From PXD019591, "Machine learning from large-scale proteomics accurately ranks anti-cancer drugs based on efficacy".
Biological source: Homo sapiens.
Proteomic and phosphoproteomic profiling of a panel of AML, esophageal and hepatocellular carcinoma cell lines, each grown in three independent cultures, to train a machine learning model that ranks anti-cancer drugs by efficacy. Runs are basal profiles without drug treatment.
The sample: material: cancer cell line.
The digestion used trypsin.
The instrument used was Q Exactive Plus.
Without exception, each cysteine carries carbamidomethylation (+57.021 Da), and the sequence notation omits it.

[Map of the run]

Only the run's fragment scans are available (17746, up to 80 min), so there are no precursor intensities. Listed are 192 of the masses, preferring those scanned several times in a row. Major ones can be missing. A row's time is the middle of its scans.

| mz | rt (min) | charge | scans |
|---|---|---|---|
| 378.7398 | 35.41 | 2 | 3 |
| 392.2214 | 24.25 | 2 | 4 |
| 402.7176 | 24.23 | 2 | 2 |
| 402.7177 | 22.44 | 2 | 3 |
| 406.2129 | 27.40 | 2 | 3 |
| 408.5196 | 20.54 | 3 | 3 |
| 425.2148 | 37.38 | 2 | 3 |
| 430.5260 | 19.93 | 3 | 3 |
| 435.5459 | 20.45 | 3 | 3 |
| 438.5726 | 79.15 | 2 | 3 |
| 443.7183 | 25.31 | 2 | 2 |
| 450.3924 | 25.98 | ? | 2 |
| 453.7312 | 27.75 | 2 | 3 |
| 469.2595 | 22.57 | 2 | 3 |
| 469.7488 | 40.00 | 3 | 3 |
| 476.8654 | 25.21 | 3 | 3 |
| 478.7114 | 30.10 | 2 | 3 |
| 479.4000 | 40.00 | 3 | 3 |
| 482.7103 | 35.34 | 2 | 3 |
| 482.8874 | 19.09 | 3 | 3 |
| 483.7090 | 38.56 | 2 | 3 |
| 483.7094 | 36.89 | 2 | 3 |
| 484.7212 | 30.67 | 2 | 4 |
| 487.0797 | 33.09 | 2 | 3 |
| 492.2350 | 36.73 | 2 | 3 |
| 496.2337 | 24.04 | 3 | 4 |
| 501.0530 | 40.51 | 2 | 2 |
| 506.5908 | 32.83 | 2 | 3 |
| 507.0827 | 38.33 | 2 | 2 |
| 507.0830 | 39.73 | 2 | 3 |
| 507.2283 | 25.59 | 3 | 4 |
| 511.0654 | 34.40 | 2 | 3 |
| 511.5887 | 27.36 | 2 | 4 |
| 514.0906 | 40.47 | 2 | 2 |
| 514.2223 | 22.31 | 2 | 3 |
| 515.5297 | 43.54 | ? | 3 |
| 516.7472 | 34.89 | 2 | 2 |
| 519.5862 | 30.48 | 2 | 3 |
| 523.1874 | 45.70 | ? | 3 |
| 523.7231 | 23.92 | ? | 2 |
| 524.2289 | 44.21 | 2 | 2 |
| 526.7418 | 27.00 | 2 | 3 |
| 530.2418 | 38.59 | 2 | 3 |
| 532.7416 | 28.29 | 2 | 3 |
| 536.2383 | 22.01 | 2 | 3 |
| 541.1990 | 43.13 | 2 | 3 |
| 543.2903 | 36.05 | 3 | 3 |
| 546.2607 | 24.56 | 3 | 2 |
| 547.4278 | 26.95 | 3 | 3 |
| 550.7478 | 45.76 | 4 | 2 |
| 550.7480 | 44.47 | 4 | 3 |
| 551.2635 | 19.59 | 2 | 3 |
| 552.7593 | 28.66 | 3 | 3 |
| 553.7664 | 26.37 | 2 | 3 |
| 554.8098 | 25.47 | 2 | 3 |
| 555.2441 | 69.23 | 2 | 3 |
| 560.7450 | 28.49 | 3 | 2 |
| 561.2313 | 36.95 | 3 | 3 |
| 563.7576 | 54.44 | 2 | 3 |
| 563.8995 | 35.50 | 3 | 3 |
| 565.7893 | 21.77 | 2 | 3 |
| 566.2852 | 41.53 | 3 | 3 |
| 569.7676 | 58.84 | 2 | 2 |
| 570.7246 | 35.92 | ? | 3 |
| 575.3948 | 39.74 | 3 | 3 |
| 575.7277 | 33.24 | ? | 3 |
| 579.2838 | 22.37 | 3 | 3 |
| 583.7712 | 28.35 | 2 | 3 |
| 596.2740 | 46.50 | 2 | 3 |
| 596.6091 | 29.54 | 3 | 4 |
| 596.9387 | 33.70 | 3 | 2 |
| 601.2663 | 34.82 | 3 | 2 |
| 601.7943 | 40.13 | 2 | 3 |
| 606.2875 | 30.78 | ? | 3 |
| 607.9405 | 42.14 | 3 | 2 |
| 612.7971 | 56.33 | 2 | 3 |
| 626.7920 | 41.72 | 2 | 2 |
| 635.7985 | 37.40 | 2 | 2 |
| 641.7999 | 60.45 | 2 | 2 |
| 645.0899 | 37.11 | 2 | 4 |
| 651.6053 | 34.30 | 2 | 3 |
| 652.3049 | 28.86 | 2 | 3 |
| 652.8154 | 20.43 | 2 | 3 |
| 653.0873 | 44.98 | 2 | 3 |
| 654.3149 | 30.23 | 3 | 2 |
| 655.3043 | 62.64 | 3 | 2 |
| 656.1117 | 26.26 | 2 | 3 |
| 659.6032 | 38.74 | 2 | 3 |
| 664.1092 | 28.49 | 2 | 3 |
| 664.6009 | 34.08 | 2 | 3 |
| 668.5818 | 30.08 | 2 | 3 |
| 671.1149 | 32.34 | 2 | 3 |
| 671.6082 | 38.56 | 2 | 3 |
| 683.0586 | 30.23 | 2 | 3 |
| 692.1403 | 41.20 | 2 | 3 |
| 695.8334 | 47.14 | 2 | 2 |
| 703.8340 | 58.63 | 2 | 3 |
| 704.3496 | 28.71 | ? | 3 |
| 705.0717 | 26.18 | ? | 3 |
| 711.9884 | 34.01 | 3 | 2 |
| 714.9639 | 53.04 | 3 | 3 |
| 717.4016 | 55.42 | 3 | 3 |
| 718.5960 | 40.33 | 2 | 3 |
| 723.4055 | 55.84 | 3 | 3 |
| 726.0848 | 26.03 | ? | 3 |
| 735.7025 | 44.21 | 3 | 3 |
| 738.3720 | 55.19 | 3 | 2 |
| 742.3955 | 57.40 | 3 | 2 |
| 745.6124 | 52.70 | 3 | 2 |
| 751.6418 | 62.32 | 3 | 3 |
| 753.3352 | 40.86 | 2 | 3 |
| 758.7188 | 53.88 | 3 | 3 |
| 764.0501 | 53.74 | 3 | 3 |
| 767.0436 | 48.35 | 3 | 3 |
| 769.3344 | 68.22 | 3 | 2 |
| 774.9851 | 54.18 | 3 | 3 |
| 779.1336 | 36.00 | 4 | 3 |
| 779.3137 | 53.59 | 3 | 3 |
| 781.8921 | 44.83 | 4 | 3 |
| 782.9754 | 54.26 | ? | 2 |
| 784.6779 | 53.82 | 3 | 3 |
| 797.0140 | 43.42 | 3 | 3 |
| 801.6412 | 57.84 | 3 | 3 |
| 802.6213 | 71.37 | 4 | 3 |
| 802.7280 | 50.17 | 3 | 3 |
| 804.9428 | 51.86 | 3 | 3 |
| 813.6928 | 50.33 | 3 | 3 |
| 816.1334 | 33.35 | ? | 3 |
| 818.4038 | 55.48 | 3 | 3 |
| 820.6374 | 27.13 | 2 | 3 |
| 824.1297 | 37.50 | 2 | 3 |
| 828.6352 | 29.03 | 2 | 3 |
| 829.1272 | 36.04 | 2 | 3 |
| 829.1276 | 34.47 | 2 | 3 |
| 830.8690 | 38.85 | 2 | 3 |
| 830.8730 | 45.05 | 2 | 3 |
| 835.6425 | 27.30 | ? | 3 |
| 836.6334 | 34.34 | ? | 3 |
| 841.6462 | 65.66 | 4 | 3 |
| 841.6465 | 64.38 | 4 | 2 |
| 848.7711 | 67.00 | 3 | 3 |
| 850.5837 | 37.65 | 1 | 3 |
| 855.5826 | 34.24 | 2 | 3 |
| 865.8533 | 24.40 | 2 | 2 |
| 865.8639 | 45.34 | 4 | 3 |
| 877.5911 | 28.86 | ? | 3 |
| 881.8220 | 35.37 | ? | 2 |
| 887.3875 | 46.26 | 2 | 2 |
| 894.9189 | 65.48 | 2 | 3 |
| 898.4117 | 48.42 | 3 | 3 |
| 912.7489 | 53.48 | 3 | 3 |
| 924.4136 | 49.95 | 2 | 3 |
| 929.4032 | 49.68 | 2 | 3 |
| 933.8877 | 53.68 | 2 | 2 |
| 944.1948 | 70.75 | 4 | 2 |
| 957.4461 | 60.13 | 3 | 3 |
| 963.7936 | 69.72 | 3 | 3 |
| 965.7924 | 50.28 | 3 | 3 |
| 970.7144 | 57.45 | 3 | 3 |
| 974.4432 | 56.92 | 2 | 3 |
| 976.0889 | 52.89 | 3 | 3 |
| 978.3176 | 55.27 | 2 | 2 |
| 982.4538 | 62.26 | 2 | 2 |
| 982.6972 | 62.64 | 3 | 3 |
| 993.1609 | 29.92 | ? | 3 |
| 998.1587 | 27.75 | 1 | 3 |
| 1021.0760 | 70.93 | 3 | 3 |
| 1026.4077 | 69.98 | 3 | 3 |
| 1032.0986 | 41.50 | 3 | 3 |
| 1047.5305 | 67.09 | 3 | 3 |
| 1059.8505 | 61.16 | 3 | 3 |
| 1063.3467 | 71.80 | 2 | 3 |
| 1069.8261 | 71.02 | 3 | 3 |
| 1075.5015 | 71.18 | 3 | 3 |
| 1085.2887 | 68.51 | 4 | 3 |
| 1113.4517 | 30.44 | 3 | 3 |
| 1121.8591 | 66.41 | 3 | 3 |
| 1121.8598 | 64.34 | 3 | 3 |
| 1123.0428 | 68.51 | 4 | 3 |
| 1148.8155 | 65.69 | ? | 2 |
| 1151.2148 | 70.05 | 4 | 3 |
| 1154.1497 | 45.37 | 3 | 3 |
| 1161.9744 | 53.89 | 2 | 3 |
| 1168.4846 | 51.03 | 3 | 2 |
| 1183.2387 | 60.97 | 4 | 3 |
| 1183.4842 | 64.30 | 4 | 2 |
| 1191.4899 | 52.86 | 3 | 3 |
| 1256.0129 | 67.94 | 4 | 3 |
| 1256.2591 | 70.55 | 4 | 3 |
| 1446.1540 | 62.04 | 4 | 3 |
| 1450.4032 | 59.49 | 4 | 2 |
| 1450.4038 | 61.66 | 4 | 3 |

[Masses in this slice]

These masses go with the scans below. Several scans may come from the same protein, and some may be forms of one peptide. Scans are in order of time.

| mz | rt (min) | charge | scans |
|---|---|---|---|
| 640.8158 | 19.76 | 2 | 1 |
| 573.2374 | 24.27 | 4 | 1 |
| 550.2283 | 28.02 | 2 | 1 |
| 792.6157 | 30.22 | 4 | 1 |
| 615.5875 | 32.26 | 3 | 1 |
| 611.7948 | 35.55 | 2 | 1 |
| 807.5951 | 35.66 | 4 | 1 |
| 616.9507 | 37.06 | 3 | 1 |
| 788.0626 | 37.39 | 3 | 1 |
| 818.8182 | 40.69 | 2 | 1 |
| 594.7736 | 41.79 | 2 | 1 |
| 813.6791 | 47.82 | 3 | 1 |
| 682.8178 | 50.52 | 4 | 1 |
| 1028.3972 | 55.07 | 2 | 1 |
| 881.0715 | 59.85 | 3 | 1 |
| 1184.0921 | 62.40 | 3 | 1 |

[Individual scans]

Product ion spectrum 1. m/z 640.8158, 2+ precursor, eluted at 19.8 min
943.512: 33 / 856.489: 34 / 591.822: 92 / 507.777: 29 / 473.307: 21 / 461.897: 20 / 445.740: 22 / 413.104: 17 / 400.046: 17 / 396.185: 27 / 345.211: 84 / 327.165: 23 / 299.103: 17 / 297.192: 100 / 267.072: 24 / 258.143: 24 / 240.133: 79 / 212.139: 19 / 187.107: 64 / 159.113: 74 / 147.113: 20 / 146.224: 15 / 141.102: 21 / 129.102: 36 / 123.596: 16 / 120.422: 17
Putative IDs:
- S[Phospho]VASSQPAKPTK - leaning
- SVAS[Phospho]SQPAKPTK - doubtful
Protein: Tight junction protein 1 (TJP1, Q07157)
Explained peaks under the best match:
* 129.102 = y1-H2O
* 147.113 = y1
* 240.133 = b3-H3PO4
* 258.143 = VAS internal
* 267.072 = b2
* 297.192 = PAK internal
* 327.165 = b4-H3PO4
* 345.211 = y3
* 473.307 = y4
* 507.777 = y10(2+)
* 591.822 = precursor-H3PO4(2+)
* 856.489 = y8
* 943.512 = y9

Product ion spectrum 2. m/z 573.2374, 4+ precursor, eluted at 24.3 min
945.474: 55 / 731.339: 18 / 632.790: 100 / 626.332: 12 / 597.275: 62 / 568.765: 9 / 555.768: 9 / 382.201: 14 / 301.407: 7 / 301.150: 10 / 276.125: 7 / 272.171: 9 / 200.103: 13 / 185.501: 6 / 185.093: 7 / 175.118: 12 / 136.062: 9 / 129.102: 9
Putative IDs:
- DS[Phospho]STMSHTVAGGGSGDHSHQVR - doubtful
- DSS[Phospho]TMSHTVAGGGSGDHSHQVR - doubtful
- DSSTMS[Phospho]HTVAGGGSGDHSHQVR - doubtful
- DSST[Phospho]MSHTVAGGGSGDHSHQVR - doubtful
Protein: Protein kinase C iota type (PRKCI, P41743)
Explained peaks under the best match:
* 175.118 = y1
* 382.201 = y6(2+)
* 568.765 = y11(2+)
* 597.275 = y12(2+)
* 626.332 = y5
* 632.790 = y13(2+)

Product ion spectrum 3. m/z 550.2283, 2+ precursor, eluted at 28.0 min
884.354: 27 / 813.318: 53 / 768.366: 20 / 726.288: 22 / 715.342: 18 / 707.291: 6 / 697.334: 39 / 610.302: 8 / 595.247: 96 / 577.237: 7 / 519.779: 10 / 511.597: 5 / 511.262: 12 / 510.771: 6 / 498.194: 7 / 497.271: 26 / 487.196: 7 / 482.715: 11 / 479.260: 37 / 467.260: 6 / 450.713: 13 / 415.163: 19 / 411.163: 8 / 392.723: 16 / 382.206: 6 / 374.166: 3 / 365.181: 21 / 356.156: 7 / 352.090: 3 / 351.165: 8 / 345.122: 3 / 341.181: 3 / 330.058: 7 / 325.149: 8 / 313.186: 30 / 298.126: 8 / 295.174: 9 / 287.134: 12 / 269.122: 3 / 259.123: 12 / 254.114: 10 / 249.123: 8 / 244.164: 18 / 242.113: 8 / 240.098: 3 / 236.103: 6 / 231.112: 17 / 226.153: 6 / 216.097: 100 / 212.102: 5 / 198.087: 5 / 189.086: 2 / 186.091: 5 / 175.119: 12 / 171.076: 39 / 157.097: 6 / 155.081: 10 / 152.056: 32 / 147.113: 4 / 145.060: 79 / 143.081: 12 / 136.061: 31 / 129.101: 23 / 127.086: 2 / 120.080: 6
Putative IDs:
- SGAASMPSS[Phospho]PK - confident
Protein: Pleckstrin homology-like domain family B member 2 (PHLDB2, Q86SQ0)
Explained peaks:
* 129.101 = y1-H2O
* 143.081 = AA internal
* 145.060 = b2
* 147.113 = y1
* 198.087 = b3-H2O
* 216.097 = b3
* 226.153 = y2-H2O
* 244.164 = y2
* 269.122 = b4-H2O
* 287.134 = b4
* 298.126 = y5(2+)
* 313.186 = y3-H3PO4
* 352.090 = PSS[Phospho] internal
* 356.156 = b5-H2O
* 374.166 = b5
* 411.163 = y3
* 487.196 = b6-H2O
* 497.271 = y5-H3PO4
* 498.194 = y4
* 577.237 = y5-H2O
* 595.247 = y5
* 715.342 = y7-H3PO4
* 726.288 = y6
* 813.318 = y7
* 884.354 = y8

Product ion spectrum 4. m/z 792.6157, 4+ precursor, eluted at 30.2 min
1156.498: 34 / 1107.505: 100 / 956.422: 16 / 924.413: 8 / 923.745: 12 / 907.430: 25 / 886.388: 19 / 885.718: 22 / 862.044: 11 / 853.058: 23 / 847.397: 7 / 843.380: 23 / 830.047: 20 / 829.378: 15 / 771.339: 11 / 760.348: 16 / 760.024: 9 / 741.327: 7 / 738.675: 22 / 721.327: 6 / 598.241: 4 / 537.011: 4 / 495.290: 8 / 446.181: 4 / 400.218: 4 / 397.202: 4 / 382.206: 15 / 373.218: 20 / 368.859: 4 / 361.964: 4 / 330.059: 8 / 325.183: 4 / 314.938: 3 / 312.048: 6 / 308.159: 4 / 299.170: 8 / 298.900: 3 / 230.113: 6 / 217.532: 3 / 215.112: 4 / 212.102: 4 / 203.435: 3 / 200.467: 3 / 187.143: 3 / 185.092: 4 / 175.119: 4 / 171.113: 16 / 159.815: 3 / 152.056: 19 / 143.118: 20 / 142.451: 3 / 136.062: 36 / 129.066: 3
Putative IDs:
- AVQTLAGSQPTSDKPSQRPSESTNCS[Phospho]PTR - tentative
- AVQTLAGSQPTSDKPS[Phospho]QRPSESTNCSPTR - doubtful
- AVQTLAGSQPTSDKPSQRPSES[Phospho]TNCSPTR - doubtful
- AVQTLAGSQPTSDKPSQRPSEST[Phospho]NCSPTR - doubtful
Protein: Histone-lysine N-methyltransferase ASH1L (ASH1L, Q9NR48)
Explained peaks under the best match:
* 129.066 = AG internal
* 143.118 = a2
* 171.113 = b2
* 175.119 = y1
* 185.092 = PS internal
* 212.102 = QT-H2O internal
* 230.113 = QT internal
* 299.170 = b3
* 373.218 = y3
* 382.206 = b4-H2O
* 400.218 = b4
* 495.290 = b5-H2O
* 771.339 = y20(3+)
* 843.380 = y15-H3PO4(2+)
* 862.044 = y23(3+)
* 885.718 = y24(3+)
* 907.430 = y16-H3PO4(2+)
* 956.422 = y16(2+)
* 1107.505 = y20-H3PO4(2+)
* 1156.498 = y20(2+)

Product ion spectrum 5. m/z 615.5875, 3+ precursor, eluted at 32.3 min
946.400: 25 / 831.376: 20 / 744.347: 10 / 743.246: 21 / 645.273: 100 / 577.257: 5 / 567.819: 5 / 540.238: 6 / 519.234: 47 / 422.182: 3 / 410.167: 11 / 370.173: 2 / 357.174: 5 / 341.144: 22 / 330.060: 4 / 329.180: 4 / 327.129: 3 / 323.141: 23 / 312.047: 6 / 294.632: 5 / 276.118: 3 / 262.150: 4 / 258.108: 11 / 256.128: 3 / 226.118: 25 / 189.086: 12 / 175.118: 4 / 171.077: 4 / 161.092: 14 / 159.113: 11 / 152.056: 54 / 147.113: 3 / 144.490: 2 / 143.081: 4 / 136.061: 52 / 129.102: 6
Putative IDs:
- TSSVSNPQDSVGS[Phospho]PCSR - confident
Protein: Paxillin (PXN, P49023)
Explained peaks:
* 161.092 = a2
* 171.077 = b2-H2O
* 175.118 = y1
* 189.086 = b2
* 226.118 = PQ internal
* 258.108 = b3-H2O
* 262.150 = y2
* 276.118 = b3
* 294.632 = y5-H3PO4(2+)
* 323.141 = y6-H3PO4(2+)
* 341.144 = PQD internal
* 357.174 = b4-H2O
* 422.182 = y3
* 519.234 = y4
* 645.273 = y6-H3PO4
* 743.246 = y6
* 744.347 = y7-H3PO4
* 831.376 = y8-H3PO4
* 946.400 = y9-H3PO4

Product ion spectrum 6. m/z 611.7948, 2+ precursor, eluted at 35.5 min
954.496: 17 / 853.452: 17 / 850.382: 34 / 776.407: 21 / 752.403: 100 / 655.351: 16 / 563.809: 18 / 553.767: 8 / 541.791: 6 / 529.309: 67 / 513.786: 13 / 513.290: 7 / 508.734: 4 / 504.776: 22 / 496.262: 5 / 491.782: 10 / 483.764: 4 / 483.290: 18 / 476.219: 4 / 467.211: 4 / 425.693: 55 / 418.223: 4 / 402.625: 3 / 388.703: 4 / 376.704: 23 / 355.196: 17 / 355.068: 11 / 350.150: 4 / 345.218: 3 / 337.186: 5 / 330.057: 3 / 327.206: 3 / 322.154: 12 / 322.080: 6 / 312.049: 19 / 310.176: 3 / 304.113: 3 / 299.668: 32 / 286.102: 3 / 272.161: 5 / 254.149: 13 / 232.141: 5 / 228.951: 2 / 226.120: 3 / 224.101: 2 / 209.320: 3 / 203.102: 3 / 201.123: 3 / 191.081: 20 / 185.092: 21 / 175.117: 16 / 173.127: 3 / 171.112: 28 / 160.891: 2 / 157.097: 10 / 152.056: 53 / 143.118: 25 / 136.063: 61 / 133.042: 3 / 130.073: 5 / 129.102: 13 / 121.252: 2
Putative IDs:
- VATTPGS[Phospho]PSLGR - confident
Protein: Tensin-1 (TNS1, Q9HBL0)
Explained peaks:
* 143.118 = a2
* 157.097 = PS-CO internal
* 171.112 = b2
* 173.127 = SL-CO internal
* 175.117 = y1
* 185.092 = PS internal
* 201.123 = SL internal
* 203.102 = TT internal
* 232.141 = y2
* 254.149 = b3-H2O
* 272.161 = b3
* 299.668 = y6-H3PO4(2+)
* 322.080 = PGS[Phospho] internal
* 355.196 = b4-H2O
* 376.704 = y8-H3PO4(2+)
* 425.693 = y8(2+)
* 467.211 = y9-H2O(2+)
* 476.219 = y9(2+)
* 529.309 = y5
* 655.351 = y7-H3PO4
* 752.403 = y8-H3PO4
* 850.382 = y8
* 853.452 = y9-H3PO4
* 954.496 = y10-H3PO4

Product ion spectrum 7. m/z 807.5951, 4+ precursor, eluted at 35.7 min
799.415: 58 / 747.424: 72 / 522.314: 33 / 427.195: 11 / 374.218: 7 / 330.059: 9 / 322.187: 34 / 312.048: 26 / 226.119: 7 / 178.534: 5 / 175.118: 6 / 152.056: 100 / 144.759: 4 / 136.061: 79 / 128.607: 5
Putative IDs:
- EDSSGM[Oxidation]HHENQTYPPYS[Phospho]PQAQPQPIHR - tentative
Protein: Tight junction protein 1 (TJP1, Q07157), if the peptide is right
Explained peaks:
* 175.118 = y1
* 374.218 = y6(2+)
* 522.314 = y4
* 747.424 = y6
* 799.415 = y14-H3PO4(2+)

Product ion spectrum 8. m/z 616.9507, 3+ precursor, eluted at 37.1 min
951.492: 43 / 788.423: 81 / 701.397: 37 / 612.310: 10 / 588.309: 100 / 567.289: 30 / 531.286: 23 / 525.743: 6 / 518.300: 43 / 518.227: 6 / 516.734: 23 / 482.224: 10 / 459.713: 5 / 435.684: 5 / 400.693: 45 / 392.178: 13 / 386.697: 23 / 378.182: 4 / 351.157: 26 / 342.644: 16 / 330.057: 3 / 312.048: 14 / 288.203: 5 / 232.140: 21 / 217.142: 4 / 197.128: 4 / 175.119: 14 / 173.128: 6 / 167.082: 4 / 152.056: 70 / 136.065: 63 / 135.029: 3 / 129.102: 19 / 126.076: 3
Putative IDs:
- HKS[Phospho]HDNVYSLGGLEGR - confident
Protein: Pleckstrin homology-like domain family B member 2 (PHLDB2, Q86SQ0)
Explained peaks:
* 175.119 = y1
* 232.140 = y2
* 351.157 = b6-H3PO4(2+)
* 400.693 = b7-H3PO4(2+)
* 482.224 = b8-H3PO4(2+)
* 525.743 = b9-H3PO4(2+)
* 531.286 = y5
* 588.309 = y6
* 701.397 = y7
* 788.423 = y8
* 951.492 = y9

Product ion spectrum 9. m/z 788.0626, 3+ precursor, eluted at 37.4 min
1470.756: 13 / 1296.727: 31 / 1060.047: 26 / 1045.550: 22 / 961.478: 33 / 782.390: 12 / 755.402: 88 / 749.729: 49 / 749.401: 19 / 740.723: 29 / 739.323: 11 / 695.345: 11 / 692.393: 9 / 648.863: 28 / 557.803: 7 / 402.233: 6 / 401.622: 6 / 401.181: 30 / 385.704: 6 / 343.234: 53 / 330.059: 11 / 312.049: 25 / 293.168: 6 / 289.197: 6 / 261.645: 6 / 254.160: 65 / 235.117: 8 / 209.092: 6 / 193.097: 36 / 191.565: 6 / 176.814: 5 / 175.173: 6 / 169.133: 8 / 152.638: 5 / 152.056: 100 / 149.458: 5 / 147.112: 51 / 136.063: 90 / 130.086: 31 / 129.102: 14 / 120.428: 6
Putative IDs:
- RPT[Phospho]SN[Deamidated]GVVSSPNSTSRPTLPVK - leaning
Protein: SUZ RNA-binding domain-containing (SZRD1, Q7Z422), if the peptide is right
Explained peaks:
* 129.102 = y1-H2O
* 130.086 = y1-NH3
* 147.112 = y1
* 254.160 = b2
* 343.234 = y3
* 648.863 = y12(2+)
* 695.345 = b7-H3PO4
* 755.402 = precursor-H3PO4(3+)
* 782.390 = precursor-NH3(3+)
* 961.478 = b19-H3PO4(2+)
* 1296.727 = y12

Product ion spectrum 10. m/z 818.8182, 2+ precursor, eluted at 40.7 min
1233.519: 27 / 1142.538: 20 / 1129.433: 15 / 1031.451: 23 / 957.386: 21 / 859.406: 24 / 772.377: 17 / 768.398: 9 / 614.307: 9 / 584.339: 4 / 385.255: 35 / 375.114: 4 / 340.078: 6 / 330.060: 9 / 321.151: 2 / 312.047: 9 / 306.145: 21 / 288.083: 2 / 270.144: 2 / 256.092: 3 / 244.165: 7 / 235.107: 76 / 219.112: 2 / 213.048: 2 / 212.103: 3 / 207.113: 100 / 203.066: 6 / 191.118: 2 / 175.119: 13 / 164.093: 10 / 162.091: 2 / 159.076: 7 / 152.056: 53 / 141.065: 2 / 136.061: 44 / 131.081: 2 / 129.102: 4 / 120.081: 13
Putative IDs:
- SFASDGDSGTCS[Phospho]PLR - fairly confident
Protein: Alpha-adducin (ADD1, P35611)
Explained peaks:
* 120.081 = immonium F
* 131.081 = AS-CO internal
* 141.065 = AS-H2O internal
* 159.076 = AS internal
* 175.119 = y1
* 191.118 = FA-CO internal
* 203.066 = SD internal
* 207.113 = a2
* 219.112 = FA internal
* 235.107 = b2
* 288.083 = DGD internal
* 306.145 = b3
* 375.114 = SDGD internal
* 385.255 = y3
* 614.307 = y5-H3PO4
* 772.377 = y7-H3PO4
* 859.406 = y8-H3PO4
* 957.386 = y8
* 1031.451 = y10-H3PO4
* 1129.433 = y10
* 1233.519 = y12-H3PO4

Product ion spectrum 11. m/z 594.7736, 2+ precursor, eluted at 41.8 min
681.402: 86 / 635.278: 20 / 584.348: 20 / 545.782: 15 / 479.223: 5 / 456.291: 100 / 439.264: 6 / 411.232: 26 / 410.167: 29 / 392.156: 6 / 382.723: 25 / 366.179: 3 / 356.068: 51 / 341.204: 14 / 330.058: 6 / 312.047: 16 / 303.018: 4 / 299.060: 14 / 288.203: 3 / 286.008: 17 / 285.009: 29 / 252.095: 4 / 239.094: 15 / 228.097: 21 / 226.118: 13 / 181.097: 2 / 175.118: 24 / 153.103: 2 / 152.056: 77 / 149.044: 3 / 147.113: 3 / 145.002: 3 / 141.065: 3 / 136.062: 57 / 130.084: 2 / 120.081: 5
Putative IDs:
- [Gln->pyro-Glu]-QASGT[Phospho]PQPALR - fairly confident
Protein: Pleckstrin homology-like domain family B member 2 (PHLDB2, Q86SQ0)
Explained peaks:
* 175.118 = y1
* 226.118 = PQ internal
* 252.095 = b3-H2O
* 288.203 = y2
* 341.204 = y6(2+)
* 382.723 = y7-H3PO4(2+)
* 410.167 = b5-H3PO4
* 411.232 = y8-H3PO4(2+)
* 439.264 = y4-NH3
* 456.291 = y4
* 545.782 = precursor-H3PO4(2+)
* 584.348 = y5
* 635.278 = b7-H3PO4
* 681.402 = y6

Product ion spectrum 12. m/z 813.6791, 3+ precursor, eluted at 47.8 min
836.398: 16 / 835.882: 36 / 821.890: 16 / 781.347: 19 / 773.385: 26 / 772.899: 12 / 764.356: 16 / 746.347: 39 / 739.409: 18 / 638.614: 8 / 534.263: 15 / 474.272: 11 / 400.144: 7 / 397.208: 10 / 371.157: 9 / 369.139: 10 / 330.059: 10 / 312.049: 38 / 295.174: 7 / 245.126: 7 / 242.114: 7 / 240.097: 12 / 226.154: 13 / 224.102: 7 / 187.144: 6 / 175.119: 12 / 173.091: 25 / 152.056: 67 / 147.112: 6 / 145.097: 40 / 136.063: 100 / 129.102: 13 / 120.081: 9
Putative IDs:
- TAS[Phospho]ESNVYLNSFHYPDHSYK - tentative
- TASES[Phospho]NVYLNSFHYPDHSYK - doubtful
- TASESNVYLNS[Phospho]FHYPDHSYK - doubtful
Protein: Pleckstrin homology-like domain family B member 2 (PHLDB2, Q86SQ0)
Explained peaks under the best match:
* 120.081 = immonium F
* 129.102 = y1-H2O
* 145.097 = a2
* 147.112 = y1
* 173.091 = b2
* 242.114 = b3-H3PO4
* 371.157 = b4-H3PO4
* 397.208 = y3
* 534.263 = y4
* 746.347 = y6
* 835.882 = y13(2+)

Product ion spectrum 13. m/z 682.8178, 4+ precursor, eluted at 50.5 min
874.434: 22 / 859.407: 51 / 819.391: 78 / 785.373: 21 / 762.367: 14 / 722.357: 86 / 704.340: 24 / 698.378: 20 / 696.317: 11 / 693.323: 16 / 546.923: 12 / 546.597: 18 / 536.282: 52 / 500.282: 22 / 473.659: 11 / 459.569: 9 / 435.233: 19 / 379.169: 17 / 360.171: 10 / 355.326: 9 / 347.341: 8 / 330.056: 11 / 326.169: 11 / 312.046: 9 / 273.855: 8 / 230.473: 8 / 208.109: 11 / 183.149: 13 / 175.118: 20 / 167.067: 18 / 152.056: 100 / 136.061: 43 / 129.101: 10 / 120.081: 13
Putative IDs:
- GPSHPLDLGTSS[Phospho]PNTSQIHWTPYR - tentative
- GPSHPLDLGTSSPNTS[Phospho]QIHWTPYR - doubtful
- GPSHPLDLGTS[Phospho]SPNTSQIHWTPYR - doubtful
- GPSHPLDLGTSSPNT[Phospho]SQIHWTPYR - doubtful
Protein: Vinexin (SORBS3, O60504)
Explained peaks under the best match:
* 175.118 = y1
* 326.169 = PLD internal
* 379.169 = b4
* 435.233 = y3
* 536.282 = y4
* 693.323 = y11-NH3(2+)
* 704.340 = b7
* 722.357 = y5
* 859.407 = y6
* 874.434 = b9

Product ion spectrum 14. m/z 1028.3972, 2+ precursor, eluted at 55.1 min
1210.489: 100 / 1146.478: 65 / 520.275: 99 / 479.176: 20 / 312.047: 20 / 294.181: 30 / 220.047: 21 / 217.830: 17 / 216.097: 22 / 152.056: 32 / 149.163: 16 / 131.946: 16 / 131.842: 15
Putative IDs:
- SQS[Phospho]TTFNPDDM[Oxidation]SEPEFK - doubtful
- SQSTT[Phospho]FNPDDM[Oxidation]SEPEFK - doubtful
- SQST[Phospho]TFNPDDM[Oxidation]SEPEFK - doubtful
Protein: Isoform 2 of Liprin-beta-1 (PPFIBP1, Q86W92-2) (or a close relative)
Explained peaks under the best match:
* 216.097 = b2
* 294.181 = y2
* 520.275 = y4
* 1210.489 = y10

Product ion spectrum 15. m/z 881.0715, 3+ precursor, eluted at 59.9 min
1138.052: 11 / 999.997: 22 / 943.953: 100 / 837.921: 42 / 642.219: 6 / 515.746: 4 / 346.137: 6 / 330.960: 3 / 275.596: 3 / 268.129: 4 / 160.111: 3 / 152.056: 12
Putative IDs:
- T[Phospho]PSFELPDASERPPTYCELVPR - tentative
- TPS[Phospho]FELPDASERPPTYCELVPR - doubtful
Protein: SH2 domain-containing protein 3A (SH2D3A, Q9BRG2), if the peptide is right
Explained peaks under the best match:
* 268.129 = b3-H3PO4
* 642.219 = b5
* 837.921 = y14(2+)
* 943.953 = y16(2+)

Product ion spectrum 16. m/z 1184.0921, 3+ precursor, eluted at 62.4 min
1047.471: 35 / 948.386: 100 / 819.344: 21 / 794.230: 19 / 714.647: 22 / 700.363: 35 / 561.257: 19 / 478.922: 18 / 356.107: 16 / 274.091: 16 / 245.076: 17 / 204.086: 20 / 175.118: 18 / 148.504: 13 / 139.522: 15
Putative IDs:
- YEDEVFGDS[Phospho]EPELDEES[Phospho]EDEVEEEQEER - tentative
- Y[Phospho]EDEVFGDS[Phospho]EPELDEESEDEVEEEQEER - doubtful
Protein: Ras GTPase-activating protein-binding protein 2 (G3BP2, Q9UN86), if the peptide is right
Explained peaks under the best match:
* 175.118 = y1
* 245.076 = ED internal
* 561.257 = y4
* 819.344 = y6
* 948.386 = y7

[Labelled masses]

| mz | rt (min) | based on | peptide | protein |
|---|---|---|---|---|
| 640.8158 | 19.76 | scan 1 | S[Phospho]VASSQPAKPTK (site uncertain) | TJP1 |
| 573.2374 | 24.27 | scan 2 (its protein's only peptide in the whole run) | DS[Phospho]STMSHTVAGGGSGDHSHQVR (site uncertain) | PRKCI (rests on one peptide) |
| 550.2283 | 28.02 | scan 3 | SGAASMPSS[Phospho]PK | PHLDB2 |
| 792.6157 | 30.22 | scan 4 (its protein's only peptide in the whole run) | AVQTLAGSQPTSDKPSQRPSESTNCS[Phospho]PTR (site uncertain) | ASH1L (rests on one peptide) |
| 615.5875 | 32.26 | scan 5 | TSSVSNPQDSVGS[Phospho]PCSR | PXN |
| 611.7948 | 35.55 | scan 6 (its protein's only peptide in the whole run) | VATTPGS[Phospho]PSLGR | TNS1 (rests on one peptide) |
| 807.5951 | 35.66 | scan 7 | EDSSGM[Oxidation]HHENQTYPPYS[Phospho]PQAQPQPIHR (uncertain) | TJP1, if the peptide is right |
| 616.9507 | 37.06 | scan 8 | HKS[Phospho]HDNVYSLGGLEGR | PHLDB2 |
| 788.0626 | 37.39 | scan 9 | RPT[Phospho]SN[Deamidated]GVVSSPNSTSRPTLPVK (uncertain) | SZRD1, if the peptide is right |
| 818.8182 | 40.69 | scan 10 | SFASDGDSGTCS[Phospho]PLR | ADD1 |
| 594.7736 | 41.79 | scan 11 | [Gln->pyro-Glu]-QASGT[Phospho]PQPALR | PHLDB2 |
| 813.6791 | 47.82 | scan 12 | TAS[Phospho]ESNVYLNSFHYPDHSYK (site uncertain) | PHLDB2 |
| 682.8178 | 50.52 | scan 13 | GPSHPLDLGTSS[Phospho]PNTSQIHWTPYR (site uncertain) | SORBS3 |
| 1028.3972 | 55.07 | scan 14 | SQS[Phospho]TTFNPDDM[Oxidation]SEPEFK (site uncertain) | PPFIBP1 (or a close relative) |
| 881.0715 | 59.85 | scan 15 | T[Phospho]PSFELPDASERPPTYCELVPR (only a guess) | SH2D3A, if the peptide is right |
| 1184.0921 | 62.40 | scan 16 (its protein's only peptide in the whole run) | YEDEVFGDS[Phospho]EPELDEES[Phospho]EDEVEEEQEER (uncertain) | G3BP2, if the peptide is right (rests on one peptide) |

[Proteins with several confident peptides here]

- Scans 3, 8, 11 and 12: 4 peptides of Pleckstrin homology-like domain family B member 2 (PHLDB2, Q86SQ0). These scans cover residues 155-170, 196-206, 400-410 and 978-997 of its 1253 residues.